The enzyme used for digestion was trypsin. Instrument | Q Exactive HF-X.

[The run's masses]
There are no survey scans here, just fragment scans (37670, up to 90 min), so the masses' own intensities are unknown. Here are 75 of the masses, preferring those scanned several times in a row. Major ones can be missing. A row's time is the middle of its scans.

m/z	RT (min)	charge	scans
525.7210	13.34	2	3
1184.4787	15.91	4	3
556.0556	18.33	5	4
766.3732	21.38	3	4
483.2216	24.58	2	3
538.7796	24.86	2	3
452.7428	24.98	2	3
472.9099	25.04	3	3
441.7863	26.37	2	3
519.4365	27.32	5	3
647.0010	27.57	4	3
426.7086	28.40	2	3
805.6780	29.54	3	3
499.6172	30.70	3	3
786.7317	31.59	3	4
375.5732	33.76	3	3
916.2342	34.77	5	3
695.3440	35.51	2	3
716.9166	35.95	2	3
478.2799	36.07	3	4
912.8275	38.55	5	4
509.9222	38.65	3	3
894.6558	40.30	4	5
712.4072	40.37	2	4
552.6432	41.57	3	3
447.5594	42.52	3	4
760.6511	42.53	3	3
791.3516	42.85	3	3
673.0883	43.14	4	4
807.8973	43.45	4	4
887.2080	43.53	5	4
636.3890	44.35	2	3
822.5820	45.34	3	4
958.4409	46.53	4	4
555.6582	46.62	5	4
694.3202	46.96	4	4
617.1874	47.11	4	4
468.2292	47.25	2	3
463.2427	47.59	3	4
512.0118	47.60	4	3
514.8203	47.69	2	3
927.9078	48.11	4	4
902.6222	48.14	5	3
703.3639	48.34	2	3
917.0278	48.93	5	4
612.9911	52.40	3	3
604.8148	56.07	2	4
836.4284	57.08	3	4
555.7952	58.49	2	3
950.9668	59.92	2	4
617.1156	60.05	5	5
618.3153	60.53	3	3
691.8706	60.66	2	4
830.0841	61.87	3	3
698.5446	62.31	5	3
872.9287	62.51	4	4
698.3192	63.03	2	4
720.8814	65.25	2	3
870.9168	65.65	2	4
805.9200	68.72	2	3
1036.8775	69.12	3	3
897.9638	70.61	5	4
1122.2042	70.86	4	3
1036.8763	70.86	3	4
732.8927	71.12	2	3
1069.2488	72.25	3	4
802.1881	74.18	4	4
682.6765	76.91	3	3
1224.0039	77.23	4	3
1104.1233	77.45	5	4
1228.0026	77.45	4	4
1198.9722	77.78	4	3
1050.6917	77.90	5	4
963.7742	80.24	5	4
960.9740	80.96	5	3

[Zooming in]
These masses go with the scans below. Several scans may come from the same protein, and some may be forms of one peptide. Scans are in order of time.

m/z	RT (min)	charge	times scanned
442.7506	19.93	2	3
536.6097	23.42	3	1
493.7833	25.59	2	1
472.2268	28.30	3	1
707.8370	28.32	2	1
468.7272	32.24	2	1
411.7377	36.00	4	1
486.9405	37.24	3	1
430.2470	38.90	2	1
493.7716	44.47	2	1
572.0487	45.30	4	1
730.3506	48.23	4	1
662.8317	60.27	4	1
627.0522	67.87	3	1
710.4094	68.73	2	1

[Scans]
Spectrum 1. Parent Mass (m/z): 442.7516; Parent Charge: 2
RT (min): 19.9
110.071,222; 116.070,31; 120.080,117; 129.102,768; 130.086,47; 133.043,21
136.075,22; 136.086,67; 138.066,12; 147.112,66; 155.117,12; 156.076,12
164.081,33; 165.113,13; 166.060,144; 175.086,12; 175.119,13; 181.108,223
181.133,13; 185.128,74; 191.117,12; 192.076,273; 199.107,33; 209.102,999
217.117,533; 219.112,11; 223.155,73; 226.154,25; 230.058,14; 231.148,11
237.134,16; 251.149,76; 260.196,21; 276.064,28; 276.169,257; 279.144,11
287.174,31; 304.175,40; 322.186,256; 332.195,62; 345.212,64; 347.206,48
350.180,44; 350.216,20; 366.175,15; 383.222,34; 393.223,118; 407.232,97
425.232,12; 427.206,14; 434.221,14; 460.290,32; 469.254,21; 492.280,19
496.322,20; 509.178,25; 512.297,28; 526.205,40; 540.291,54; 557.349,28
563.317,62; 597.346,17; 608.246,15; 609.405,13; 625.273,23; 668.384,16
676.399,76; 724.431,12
Peak identities:
110.071  immonium H
120.080  immonium F
181.108  a2
185.128  int. IA
191.117  int. AF-CO
199.107  y2-H2O
209.102  b2
217.117  y2
219.112  int. AF
223.155  int. HI-CO
226.154  int. KP
251.149  int. HI
276.169  int. FK
304.175  b3-H2O
322.186  b3
332.195  int. IAF
345.212  y3
347.206  int. AFK
383.222  b7++
393.223  b4
407.232  y7++
460.290  int. IAFK
469.254  int. HIAF
492.280  y4
512.297  a5
540.291  b5
563.317  y5
668.384  b6
676.399  y6
Best hit: AHIAFKPT (prob. 99%)

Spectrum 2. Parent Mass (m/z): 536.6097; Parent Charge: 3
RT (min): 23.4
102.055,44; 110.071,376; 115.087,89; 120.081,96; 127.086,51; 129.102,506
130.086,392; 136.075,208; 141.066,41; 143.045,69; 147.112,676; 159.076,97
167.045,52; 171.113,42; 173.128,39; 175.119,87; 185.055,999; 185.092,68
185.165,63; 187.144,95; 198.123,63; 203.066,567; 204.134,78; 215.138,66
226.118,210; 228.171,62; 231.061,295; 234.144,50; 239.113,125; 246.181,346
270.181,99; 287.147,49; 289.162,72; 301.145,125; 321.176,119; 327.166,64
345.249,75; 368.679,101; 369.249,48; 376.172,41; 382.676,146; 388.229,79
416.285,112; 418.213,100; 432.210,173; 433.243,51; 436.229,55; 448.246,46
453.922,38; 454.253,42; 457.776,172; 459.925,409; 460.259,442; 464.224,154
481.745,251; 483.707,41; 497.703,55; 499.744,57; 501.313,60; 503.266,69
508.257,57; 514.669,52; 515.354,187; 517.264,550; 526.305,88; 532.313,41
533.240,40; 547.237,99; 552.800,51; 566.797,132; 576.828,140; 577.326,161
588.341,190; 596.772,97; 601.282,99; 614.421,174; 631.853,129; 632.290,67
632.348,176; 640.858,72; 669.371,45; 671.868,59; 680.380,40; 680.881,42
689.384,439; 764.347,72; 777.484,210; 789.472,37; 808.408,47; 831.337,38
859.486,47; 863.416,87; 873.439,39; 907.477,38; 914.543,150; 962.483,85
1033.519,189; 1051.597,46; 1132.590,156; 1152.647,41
Peak identities:
110.071  immonium H
129.102  y1-H2O
130.086  y1-NH3
136.075  immonium Y
147.112  y1
171.113  int. VA
173.128  y3++
198.123  int. PQ-CO
203.066  a2
226.118  int. PQ
228.171  y2-H2O
231.061  b2
239.113  int. TH
246.181  y2
270.181  int. VVA
327.166  int. PQT
345.249  y3
369.249  int. VVAV
376.172  int. THH
416.285  y4
433.243  int. YVVA
457.776  y8++
459.925  y12+++
460.259  y12+++ isotope
464.224  int. PQTH
497.703  b8++
515.354  y5
526.305  y9++
547.237  b9++
576.828  y10++
577.326  y10++ isotope
596.772  b10++
601.282  int. PQTHH
614.421  y6
631.853  y11-H2O++
632.290  b11++
632.348  y11-NH3++
640.858  y11++
680.380  y12-H2O++
680.881  y12-H2O++ isotope
689.384  y12++
764.347  int. PQTHHY
777.484  y7
831.337  b7
914.543  y8
1051.597  y9
1152.647  y10
Best hit: DDPQTHHYVVAVVK (prob. 99%)

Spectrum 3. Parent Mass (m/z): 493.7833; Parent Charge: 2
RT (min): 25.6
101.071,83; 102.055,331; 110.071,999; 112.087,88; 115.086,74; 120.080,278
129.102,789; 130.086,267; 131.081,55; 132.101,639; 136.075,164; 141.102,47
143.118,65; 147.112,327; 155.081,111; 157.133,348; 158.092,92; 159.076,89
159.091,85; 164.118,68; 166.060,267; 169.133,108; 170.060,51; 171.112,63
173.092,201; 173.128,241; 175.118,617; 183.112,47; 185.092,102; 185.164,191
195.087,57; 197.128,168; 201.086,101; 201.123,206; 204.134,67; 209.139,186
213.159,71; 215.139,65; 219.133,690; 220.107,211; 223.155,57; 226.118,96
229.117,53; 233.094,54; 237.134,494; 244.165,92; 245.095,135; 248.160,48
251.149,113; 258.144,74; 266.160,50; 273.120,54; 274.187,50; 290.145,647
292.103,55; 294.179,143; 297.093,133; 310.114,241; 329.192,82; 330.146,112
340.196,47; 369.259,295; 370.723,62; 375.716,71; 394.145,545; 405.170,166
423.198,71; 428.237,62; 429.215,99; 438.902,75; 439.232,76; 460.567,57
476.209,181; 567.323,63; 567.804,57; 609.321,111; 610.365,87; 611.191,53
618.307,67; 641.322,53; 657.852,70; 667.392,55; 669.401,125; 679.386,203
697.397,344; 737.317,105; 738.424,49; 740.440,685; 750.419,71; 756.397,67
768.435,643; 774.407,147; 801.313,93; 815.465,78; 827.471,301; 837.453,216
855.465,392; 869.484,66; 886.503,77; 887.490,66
Peak identities:
112.087  immonium R-NH3
132.101  y1
185.164  a2
201.123  y2-H2O
213.159  b2
219.133  y2
340.196  b7-H2O++
369.259  b3
375.716  b8-H2O++
428.237  b9++
610.365  b6
618.307  y7
669.401  a7
679.386  b7-H2O
697.397  b7
740.440  a8
750.419  b8-H2O
756.397  y8-H2O
768.435  b8
774.407  y8
827.471  a9
837.453  b9-H2O
855.465  b9
869.484  y9-H2O
887.490  y9
Best hit: VLRPGSSASL (prob. 99%)

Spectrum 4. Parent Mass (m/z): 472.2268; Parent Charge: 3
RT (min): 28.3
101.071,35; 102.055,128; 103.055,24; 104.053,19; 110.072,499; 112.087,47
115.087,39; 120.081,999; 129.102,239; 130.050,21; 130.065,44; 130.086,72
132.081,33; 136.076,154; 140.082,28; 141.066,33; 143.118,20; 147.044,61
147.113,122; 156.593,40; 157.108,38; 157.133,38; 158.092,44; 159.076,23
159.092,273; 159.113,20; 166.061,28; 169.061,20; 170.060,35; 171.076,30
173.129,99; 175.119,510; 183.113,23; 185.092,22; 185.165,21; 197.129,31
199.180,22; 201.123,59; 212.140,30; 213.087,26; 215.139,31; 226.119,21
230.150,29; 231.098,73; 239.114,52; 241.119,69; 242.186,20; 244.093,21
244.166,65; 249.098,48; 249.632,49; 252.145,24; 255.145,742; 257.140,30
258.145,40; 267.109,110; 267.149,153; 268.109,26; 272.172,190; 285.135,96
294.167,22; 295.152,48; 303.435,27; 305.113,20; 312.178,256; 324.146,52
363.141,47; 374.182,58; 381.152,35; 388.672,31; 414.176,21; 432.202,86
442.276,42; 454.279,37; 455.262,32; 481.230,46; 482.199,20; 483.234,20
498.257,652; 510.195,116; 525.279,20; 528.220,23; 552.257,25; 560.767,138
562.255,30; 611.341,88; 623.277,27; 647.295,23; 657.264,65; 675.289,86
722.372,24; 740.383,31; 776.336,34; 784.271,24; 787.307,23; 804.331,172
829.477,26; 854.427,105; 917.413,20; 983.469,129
Peak identities:
102.055  immonium E
110.072  immonium H
112.087  immonium R-NH3
120.081  immonium F
156.593  y2++
157.108  y1-H2O
158.092  y1-NH3
159.092  immonium W
175.119  y1
239.114  int. HE-CO
241.119  y3-NH3++
244.093  int. EN
249.098  int. HE-H2O
249.632  y3++
257.140  int. FH-CO
267.109  int. HE
267.149  a2
285.135  int. FH
294.167  y2-H2O
295.152  y2-NH3
312.178  y2
324.146  int. WH
363.141  int. HEN-H2O
374.182  y8+++
381.152  int. HEN
414.176  int. FHE
432.202  b3
481.230  y3-NH3
483.234  y7-H2O++
498.257  y3
510.195  int. HENE
528.220  int. FHEN
560.767  y8++
611.341  y4
647.295  a5
675.289  b5
722.372  y5-H2O
740.383  y5
776.336  a6
787.307  b6-NH3
804.331  b6
854.427  y6
917.413  b7
983.469  y7
Best hit: FFHENEIWHR (prob. 99%)

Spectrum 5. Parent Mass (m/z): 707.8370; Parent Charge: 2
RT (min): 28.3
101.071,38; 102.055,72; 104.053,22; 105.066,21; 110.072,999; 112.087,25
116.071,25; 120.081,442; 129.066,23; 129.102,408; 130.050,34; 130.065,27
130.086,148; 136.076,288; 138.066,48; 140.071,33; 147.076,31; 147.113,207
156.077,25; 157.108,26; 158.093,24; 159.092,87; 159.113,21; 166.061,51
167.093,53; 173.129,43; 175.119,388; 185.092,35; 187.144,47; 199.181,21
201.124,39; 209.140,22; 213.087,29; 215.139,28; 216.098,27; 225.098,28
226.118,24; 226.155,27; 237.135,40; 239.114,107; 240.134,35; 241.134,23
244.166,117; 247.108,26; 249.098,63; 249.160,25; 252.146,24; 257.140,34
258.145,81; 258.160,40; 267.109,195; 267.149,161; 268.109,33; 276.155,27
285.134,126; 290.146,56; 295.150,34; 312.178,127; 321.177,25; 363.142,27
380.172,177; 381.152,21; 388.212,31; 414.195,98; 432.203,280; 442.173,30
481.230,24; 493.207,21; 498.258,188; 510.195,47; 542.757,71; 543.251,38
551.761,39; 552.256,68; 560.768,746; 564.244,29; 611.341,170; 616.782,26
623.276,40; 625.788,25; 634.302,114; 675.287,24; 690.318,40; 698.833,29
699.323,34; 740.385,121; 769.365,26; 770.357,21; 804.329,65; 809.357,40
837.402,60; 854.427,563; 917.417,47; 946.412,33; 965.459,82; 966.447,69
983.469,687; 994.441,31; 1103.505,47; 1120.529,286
The same neutral mass as scan 4, at another charge and at about the same time. Recurring here: scan 4's y1, y2, y3, y4, y5, y6, y7 and y8++.
Peak identities:
102.055  immonium E
110.072  immonium H
112.087  immonium R-NH3
120.081  immonium F
157.108  y1-H2O
158.093  y1-NH3
159.092  immonium W
175.119  y1
239.114  int. HE-CO
249.098  int. HE-H2O
257.140  int. FH-CO
267.109  int. HE
267.149  a2
285.134  int. FH
312.178  y2
363.142  int. HEN-H2O
381.152  int. HEN
414.195  b3-H2O
432.203  b3
481.230  y3-NH3
498.258  y3
510.195  int. HENE
543.251  b8-H2O++
551.761  y8-H2O++
552.256  b8++
560.768  y8++
611.341  y4
625.788  y9-NH3++
634.302  y9++
675.287  b5
698.833  p-H2O++
699.323  p-NH3++
740.385  y5
804.329  b6
837.402  y6-NH3
854.427  y6
917.417  b7
965.459  y7-H2O
966.447  y7-NH3
983.469  y7
1103.505  b8
1120.529  y8
Best hit: FFHENEIWHR (prob. 99%)

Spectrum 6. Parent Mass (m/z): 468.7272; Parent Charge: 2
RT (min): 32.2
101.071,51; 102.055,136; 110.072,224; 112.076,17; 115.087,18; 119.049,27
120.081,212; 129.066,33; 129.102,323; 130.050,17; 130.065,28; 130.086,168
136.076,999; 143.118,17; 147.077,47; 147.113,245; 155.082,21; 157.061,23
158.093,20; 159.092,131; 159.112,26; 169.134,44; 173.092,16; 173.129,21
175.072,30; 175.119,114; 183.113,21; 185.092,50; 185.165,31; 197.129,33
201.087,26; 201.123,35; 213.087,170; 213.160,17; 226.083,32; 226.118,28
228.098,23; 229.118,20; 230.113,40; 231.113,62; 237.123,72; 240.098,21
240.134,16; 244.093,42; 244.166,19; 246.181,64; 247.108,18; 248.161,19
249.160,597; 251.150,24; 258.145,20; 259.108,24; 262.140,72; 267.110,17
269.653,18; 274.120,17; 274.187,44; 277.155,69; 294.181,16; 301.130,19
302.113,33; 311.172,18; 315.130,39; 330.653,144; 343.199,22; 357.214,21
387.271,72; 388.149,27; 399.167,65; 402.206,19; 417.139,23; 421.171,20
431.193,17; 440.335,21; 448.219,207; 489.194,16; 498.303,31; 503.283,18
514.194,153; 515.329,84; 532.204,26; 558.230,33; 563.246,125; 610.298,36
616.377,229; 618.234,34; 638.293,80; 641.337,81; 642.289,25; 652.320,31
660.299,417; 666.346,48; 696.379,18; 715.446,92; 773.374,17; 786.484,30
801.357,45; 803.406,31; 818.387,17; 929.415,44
Peak identities:
129.102  y1-H2O
130.086  y1-NH3
136.076  immonium Y
147.113  y1
159.092  immonium W
185.092  int. PD-CO
213.087  int. PD
249.160  a2
262.140  y2
274.120  int. DW-CO
277.155  b2
302.113  int. DW
330.653  y5++
399.167  int. PDW
417.139  int. DWD
431.193  y3-NH3
448.219  y3
514.194  int. PDWD
563.246  y4
642.289  y5-H2O
660.299  y5
Best hit: YLPDWDK (prob. 99%)

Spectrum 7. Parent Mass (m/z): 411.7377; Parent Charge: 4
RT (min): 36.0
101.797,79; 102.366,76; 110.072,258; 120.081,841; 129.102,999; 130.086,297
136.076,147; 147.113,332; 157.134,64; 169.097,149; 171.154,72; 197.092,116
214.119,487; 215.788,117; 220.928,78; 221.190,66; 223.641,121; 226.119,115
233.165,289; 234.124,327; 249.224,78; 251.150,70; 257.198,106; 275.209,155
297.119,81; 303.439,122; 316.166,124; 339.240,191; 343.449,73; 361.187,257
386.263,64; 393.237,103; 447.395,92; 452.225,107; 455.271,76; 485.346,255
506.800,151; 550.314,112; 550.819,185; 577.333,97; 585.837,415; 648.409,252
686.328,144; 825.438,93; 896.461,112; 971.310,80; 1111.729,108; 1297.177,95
Peak identities:
110.072  immonium H
120.081  immonium F
129.102  y1-H2O
130.086  y1-NH3
136.076  immonium Y
147.113  y1
197.092  b2-NH3
214.119  b2
251.150  int. LH
257.198  y2-H2O
275.209  y2
339.240  int. PLK
361.187  b3
393.237  y6++
452.225  int. SNLH
485.346  y4
506.800  y8++
550.314  y9++
585.837  y10++
648.409  y5
Best hit: VNFLASNLHYPLKK (prob. 99%)

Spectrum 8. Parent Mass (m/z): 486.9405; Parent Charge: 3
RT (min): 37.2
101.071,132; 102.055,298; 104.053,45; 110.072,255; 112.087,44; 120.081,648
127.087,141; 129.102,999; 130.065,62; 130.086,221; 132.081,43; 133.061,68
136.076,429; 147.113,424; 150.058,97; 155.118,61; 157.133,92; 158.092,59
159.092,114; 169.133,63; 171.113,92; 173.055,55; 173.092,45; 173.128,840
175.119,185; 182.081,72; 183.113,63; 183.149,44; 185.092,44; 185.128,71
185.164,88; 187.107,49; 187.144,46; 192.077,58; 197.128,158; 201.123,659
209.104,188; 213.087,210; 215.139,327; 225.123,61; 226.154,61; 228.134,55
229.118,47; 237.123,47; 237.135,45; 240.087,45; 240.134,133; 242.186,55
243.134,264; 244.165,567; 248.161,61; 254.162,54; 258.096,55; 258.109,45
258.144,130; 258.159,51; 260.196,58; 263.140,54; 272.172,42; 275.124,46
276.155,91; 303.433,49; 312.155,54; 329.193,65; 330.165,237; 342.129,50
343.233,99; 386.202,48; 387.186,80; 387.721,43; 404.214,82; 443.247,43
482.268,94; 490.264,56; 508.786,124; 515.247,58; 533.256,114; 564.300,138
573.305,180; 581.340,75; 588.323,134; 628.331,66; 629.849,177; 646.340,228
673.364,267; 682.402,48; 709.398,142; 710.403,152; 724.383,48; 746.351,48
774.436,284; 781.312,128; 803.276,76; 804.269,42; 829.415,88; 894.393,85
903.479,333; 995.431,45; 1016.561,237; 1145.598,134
Peak identities:
101.071  immonium Q
102.055  immonium E
129.102  y1-H2O
130.086  y1-NH3
147.113  y1
173.128  a2
183.113  b2-H2O
201.123  b2
258.144  y2-H2O
276.155  y2
312.155  int. SLE-H2O
330.165  int. SLE
386.202  y3-H2O
387.186  y3-NH3
387.721  y6++
404.214  y3
443.247  b4
508.786  y8++
515.247  y4-H2O
533.256  y4
564.300  y9-H2O++
573.305  y9++
628.331  y5-H2O
629.849  y10++
646.340  y5
673.364  y11++
774.436  y6
903.479  y7
1016.561  y8
1145.598  y9
Best hit: LSLEIEKLEQEK (prob. 99%)

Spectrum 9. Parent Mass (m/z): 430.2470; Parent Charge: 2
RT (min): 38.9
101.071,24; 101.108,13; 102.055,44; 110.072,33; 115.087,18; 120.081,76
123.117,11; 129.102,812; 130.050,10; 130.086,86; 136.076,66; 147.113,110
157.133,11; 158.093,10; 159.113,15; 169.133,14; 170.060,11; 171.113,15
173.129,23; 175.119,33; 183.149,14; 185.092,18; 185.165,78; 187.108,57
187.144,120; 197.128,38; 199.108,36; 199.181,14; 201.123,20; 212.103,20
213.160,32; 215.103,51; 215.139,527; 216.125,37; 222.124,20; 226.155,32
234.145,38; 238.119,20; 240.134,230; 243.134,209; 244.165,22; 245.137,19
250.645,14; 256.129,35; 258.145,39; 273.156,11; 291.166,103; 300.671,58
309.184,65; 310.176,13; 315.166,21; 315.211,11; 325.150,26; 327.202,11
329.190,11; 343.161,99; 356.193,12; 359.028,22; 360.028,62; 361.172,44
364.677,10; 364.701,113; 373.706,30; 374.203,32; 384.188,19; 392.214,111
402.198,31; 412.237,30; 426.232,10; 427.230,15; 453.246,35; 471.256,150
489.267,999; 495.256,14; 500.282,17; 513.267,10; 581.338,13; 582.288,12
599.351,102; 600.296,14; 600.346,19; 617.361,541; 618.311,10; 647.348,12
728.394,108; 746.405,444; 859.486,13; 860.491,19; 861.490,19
Peak identities:
101.108  immonium K
102.055  immonium E
129.102  y1-H2O
130.086  y1-NH3
147.113  y1
171.113  int. PT-CO
199.108  int. PT
215.139  a2
226.155  int. KP
234.145  y2
238.119  int. PTG-H2O
240.134  int. EK-H2O
243.134  b2
245.137  y5++
256.129  int. PTG
258.145  int. EK
273.156  y3-H2O
291.166  y3
300.671  y6-NH3++
309.184  y6++
327.202  int. KPT
343.161  int. PTGS
364.701  y7-H2O++
373.706  y7++
374.203  y4-H2O
392.214  y4
471.256  y5-H2O
489.267  y5
599.351  y6-H2O
617.361  y6
728.394  y7-H2O
746.405  y7
859.486  p
Best hit: IEKPTGSK (prob. 99%)

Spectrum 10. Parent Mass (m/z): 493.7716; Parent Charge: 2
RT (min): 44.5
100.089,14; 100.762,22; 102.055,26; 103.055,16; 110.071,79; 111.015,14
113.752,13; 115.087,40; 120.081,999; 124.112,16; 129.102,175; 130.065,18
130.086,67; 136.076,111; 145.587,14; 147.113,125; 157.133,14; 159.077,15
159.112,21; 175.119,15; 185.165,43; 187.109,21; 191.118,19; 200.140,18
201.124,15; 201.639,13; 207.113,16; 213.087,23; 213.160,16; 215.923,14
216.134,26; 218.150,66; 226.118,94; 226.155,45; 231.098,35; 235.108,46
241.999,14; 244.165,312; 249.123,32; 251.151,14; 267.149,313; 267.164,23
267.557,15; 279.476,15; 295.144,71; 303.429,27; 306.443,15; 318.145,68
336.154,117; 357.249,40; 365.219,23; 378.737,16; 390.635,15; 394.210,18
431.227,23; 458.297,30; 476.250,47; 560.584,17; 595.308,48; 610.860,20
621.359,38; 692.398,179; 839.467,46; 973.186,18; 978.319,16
Peak identities:
120.081  immonium F
129.102  y1-H2O
130.086  y1-NH3
136.076  immonium Y
147.113  y1
207.113  int. AY-CO
226.155  y2-H2O
235.108  int. AY
244.165  y2
267.149  a2
295.144  b2
318.145  int. AYT-H2O
336.154  int. AYT
357.249  y3
458.297  y4
621.359  y5
692.398  y6
839.467  y7
Best hit: FFAYTLPK (prob. 99%)

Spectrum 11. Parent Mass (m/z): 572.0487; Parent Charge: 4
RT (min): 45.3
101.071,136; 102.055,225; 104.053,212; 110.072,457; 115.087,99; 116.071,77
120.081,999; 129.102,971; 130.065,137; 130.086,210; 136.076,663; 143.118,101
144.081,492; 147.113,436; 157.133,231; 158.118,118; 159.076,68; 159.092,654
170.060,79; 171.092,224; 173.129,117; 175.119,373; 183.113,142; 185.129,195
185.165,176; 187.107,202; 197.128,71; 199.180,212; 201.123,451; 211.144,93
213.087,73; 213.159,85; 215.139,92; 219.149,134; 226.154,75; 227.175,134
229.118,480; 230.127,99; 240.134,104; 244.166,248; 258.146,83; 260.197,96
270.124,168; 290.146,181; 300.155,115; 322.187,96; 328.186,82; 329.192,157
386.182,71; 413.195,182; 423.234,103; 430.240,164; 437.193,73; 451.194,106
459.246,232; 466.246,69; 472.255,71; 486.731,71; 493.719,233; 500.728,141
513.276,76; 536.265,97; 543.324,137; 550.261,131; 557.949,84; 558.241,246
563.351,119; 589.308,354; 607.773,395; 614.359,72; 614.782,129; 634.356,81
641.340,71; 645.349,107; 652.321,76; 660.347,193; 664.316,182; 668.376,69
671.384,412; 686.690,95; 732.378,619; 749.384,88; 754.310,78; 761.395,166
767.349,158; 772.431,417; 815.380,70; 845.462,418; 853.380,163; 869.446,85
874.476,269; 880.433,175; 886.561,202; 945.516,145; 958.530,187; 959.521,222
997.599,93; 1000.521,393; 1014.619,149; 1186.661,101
Peak identities:
102.055  immonium E
110.072  immonium H
120.081  immonium F
175.119  y1
201.123  a2
229.118  b2
230.127  y3++
322.187  y2
328.186  int. VDL
423.234  y6++
459.246  y3
500.728  b8++
550.261  b9++
607.773  b10++
634.356  y10-H2O++
645.349  y4
664.316  b11++
732.378  y5
845.462  y6
853.380  b7
1186.661  y9
Best hit: VESDREHFVDLLLSK[Carboxymethyl]HFR (prob. 75%); or another sequence or form (prob. 25%)

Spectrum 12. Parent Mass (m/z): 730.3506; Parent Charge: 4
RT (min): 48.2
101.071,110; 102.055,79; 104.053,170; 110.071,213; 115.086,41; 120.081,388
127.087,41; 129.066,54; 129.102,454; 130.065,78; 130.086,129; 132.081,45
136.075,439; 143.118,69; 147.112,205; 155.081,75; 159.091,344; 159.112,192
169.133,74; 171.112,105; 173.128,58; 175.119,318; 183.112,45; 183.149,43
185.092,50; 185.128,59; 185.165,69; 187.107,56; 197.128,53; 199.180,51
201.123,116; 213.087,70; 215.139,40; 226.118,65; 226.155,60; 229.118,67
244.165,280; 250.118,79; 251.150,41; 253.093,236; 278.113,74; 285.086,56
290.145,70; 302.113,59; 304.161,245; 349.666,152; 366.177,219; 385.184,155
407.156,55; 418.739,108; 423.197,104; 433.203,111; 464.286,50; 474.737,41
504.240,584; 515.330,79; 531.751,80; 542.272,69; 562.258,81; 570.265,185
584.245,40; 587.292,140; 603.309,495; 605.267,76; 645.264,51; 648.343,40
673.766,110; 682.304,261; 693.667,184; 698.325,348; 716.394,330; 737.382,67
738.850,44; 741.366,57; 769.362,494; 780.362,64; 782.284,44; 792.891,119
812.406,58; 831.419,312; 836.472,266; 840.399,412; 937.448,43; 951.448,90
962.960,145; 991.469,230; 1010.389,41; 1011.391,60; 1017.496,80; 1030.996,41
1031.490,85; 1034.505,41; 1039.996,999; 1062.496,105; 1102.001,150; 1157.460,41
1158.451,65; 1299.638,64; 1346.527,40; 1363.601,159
Peak identities:
101.071  immonium Q
102.055  immonium E
110.071  immonium H
120.081  immonium F
127.087  int. PG-CO
129.066  int. GA
143.118  int. LG-CO
155.081  int. PG
159.091  immonium W
171.112  int. LG
175.119  y1
201.123  int. DL-CO
226.118  int. PQ
229.118  int. DL
251.150  int. HL
253.093  b2
302.113  int. WD
304.161  y2
349.666  b6++
366.177  b3
385.184  b7++
423.197  b4
433.203  y3
504.240  y4
542.272  a5
570.265  b5
584.245  int. PGGAWD
603.309  y5
693.667  y19+++
698.325  b6
716.394  y6
741.366  a7
769.362  b7
792.891  y14++
812.406  a8
831.419  y7
840.399  b8
937.448  b9
951.448  b19++
962.960  y17++
991.469  y18++
1017.496  y8
1030.996  y19-H2O++
1031.490  y19-NH3++
1039.996  y19++
1102.001  b21++
1299.638  y12
Best hit: DHLGFQAAPGPQDREPGGAWDLVAEER (prob. 99%)

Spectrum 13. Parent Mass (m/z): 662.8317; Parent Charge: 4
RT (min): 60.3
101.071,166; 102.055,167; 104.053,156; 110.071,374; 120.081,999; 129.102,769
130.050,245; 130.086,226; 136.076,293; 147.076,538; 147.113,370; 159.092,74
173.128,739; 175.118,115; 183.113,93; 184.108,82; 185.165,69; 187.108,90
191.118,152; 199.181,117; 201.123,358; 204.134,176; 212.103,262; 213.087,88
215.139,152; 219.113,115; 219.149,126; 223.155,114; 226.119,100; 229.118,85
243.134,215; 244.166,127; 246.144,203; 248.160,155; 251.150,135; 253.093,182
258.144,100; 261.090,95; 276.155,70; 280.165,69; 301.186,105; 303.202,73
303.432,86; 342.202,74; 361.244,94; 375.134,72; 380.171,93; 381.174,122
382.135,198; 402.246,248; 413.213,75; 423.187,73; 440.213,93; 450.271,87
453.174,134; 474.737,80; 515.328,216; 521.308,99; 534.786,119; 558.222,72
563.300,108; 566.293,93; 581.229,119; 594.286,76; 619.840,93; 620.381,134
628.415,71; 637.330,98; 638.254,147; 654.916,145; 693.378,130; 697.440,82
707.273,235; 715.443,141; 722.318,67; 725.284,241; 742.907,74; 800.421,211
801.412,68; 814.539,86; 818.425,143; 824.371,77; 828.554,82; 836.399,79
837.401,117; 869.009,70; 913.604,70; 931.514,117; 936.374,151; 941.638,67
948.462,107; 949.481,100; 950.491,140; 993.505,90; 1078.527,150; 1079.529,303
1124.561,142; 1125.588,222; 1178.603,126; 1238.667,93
Peak identities:
101.071  immonium Q
102.055  immonium E
110.071  immonium H
120.081  immonium F
129.102  y1-H2O
130.086  y1-NH3
147.113  y1
248.160  y2
253.093  b2
361.244  y3
382.135  b3
440.213  int. PNID
453.174  b4
534.786  y9++
563.300  y10++
581.229  b5
619.840  y11++
638.254  b6
693.378  y12++
707.273  b7-H2O
725.284  b7
742.907  y13++
800.421  y14++
818.425  y7
931.514  y8
936.374  b9
1125.588  y10
1238.667  y11
Best hit: DHEAQGSPNIDVFLGHINVEDITK (prob. 99%)

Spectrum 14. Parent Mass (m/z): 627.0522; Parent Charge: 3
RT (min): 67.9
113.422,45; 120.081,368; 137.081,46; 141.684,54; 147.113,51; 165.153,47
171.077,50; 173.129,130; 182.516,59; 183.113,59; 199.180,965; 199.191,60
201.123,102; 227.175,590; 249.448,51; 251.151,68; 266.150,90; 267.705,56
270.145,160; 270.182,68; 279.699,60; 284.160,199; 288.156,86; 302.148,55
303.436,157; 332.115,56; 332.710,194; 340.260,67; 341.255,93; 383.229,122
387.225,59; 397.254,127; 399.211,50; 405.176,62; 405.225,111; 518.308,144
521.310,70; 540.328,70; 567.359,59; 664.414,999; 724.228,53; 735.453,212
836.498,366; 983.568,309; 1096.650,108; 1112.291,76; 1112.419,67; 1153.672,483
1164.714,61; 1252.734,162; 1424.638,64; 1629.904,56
Peak identities:
120.081  immonium F
147.113  y1
173.129  int. LS-CO
183.113  int. LS-H2O
199.180  a2
201.123  int. LS
227.175  b2
251.151  int. LH
270.145  int. TAP
270.182  int. VGL
288.156  int. STV
332.710  y6++
340.260  b3
387.225  int. STVV
397.254  y3
405.225  int. PGLH
518.308  int. PGLHL
567.359  y5
664.414  y6
735.453  y7
836.498  y8
983.568  y9
1096.650  y10
1153.672  y11
1252.734  y12
Best hit: LLLSTVVGLFTAPGLHLK (prob. 99%)

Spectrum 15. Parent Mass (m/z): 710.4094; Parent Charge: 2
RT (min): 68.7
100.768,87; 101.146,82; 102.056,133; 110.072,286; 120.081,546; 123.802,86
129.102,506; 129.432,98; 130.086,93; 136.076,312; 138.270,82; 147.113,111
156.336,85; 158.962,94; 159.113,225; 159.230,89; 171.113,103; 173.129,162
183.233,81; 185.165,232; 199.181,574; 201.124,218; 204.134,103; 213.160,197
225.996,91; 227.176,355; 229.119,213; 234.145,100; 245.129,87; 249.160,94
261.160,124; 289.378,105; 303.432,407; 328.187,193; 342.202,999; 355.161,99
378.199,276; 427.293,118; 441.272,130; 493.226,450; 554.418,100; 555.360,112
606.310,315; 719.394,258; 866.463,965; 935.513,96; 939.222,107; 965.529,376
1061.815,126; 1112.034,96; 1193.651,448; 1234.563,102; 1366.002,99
Peak identities:
120.081  immonium F
129.102  y1-H2O
130.086  y1-NH3
147.113  y1
185.165  int. LV-CO
199.181  a2
201.124  int. LD-CO
213.160  int. LV
227.176  b2
229.119  int. LD
234.145  y2
261.160  int. FL
328.187  int. DLV
342.202  b3
378.199  y4
441.272  int. LDLV
493.226  y5
606.310  y6
719.394  y7
866.463  y8
965.529  y9
1193.651  y11
Best hit: LLDLVFLLDGSSK (prob. 99%)

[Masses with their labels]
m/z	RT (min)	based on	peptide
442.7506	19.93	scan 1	AHIAFKPT
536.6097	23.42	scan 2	DDPQTHHYVVAVVK
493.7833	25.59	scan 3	VLRPGSSASL
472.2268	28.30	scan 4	FFHENEIWHR
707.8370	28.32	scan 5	FFHENEIWHR
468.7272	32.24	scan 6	YLPDWDK
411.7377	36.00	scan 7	VNFLASNLHYPLKK
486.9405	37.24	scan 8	LSLEIEKLEQEK
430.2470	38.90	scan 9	IEKPTGSK
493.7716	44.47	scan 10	FFAYTLPK
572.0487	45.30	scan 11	VESDREHFVDLLLSK[Carboxymethyl]HFR (uncertain)
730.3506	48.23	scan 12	DHLGFQAAPGPQDREPGGAWDLVAEER
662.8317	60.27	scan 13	DHEAQGSPNIDVFLGHINVEDITK
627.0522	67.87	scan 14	LLLSTVVGLFTAPGLHLK
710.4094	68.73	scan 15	LLDLVFLLDGSSK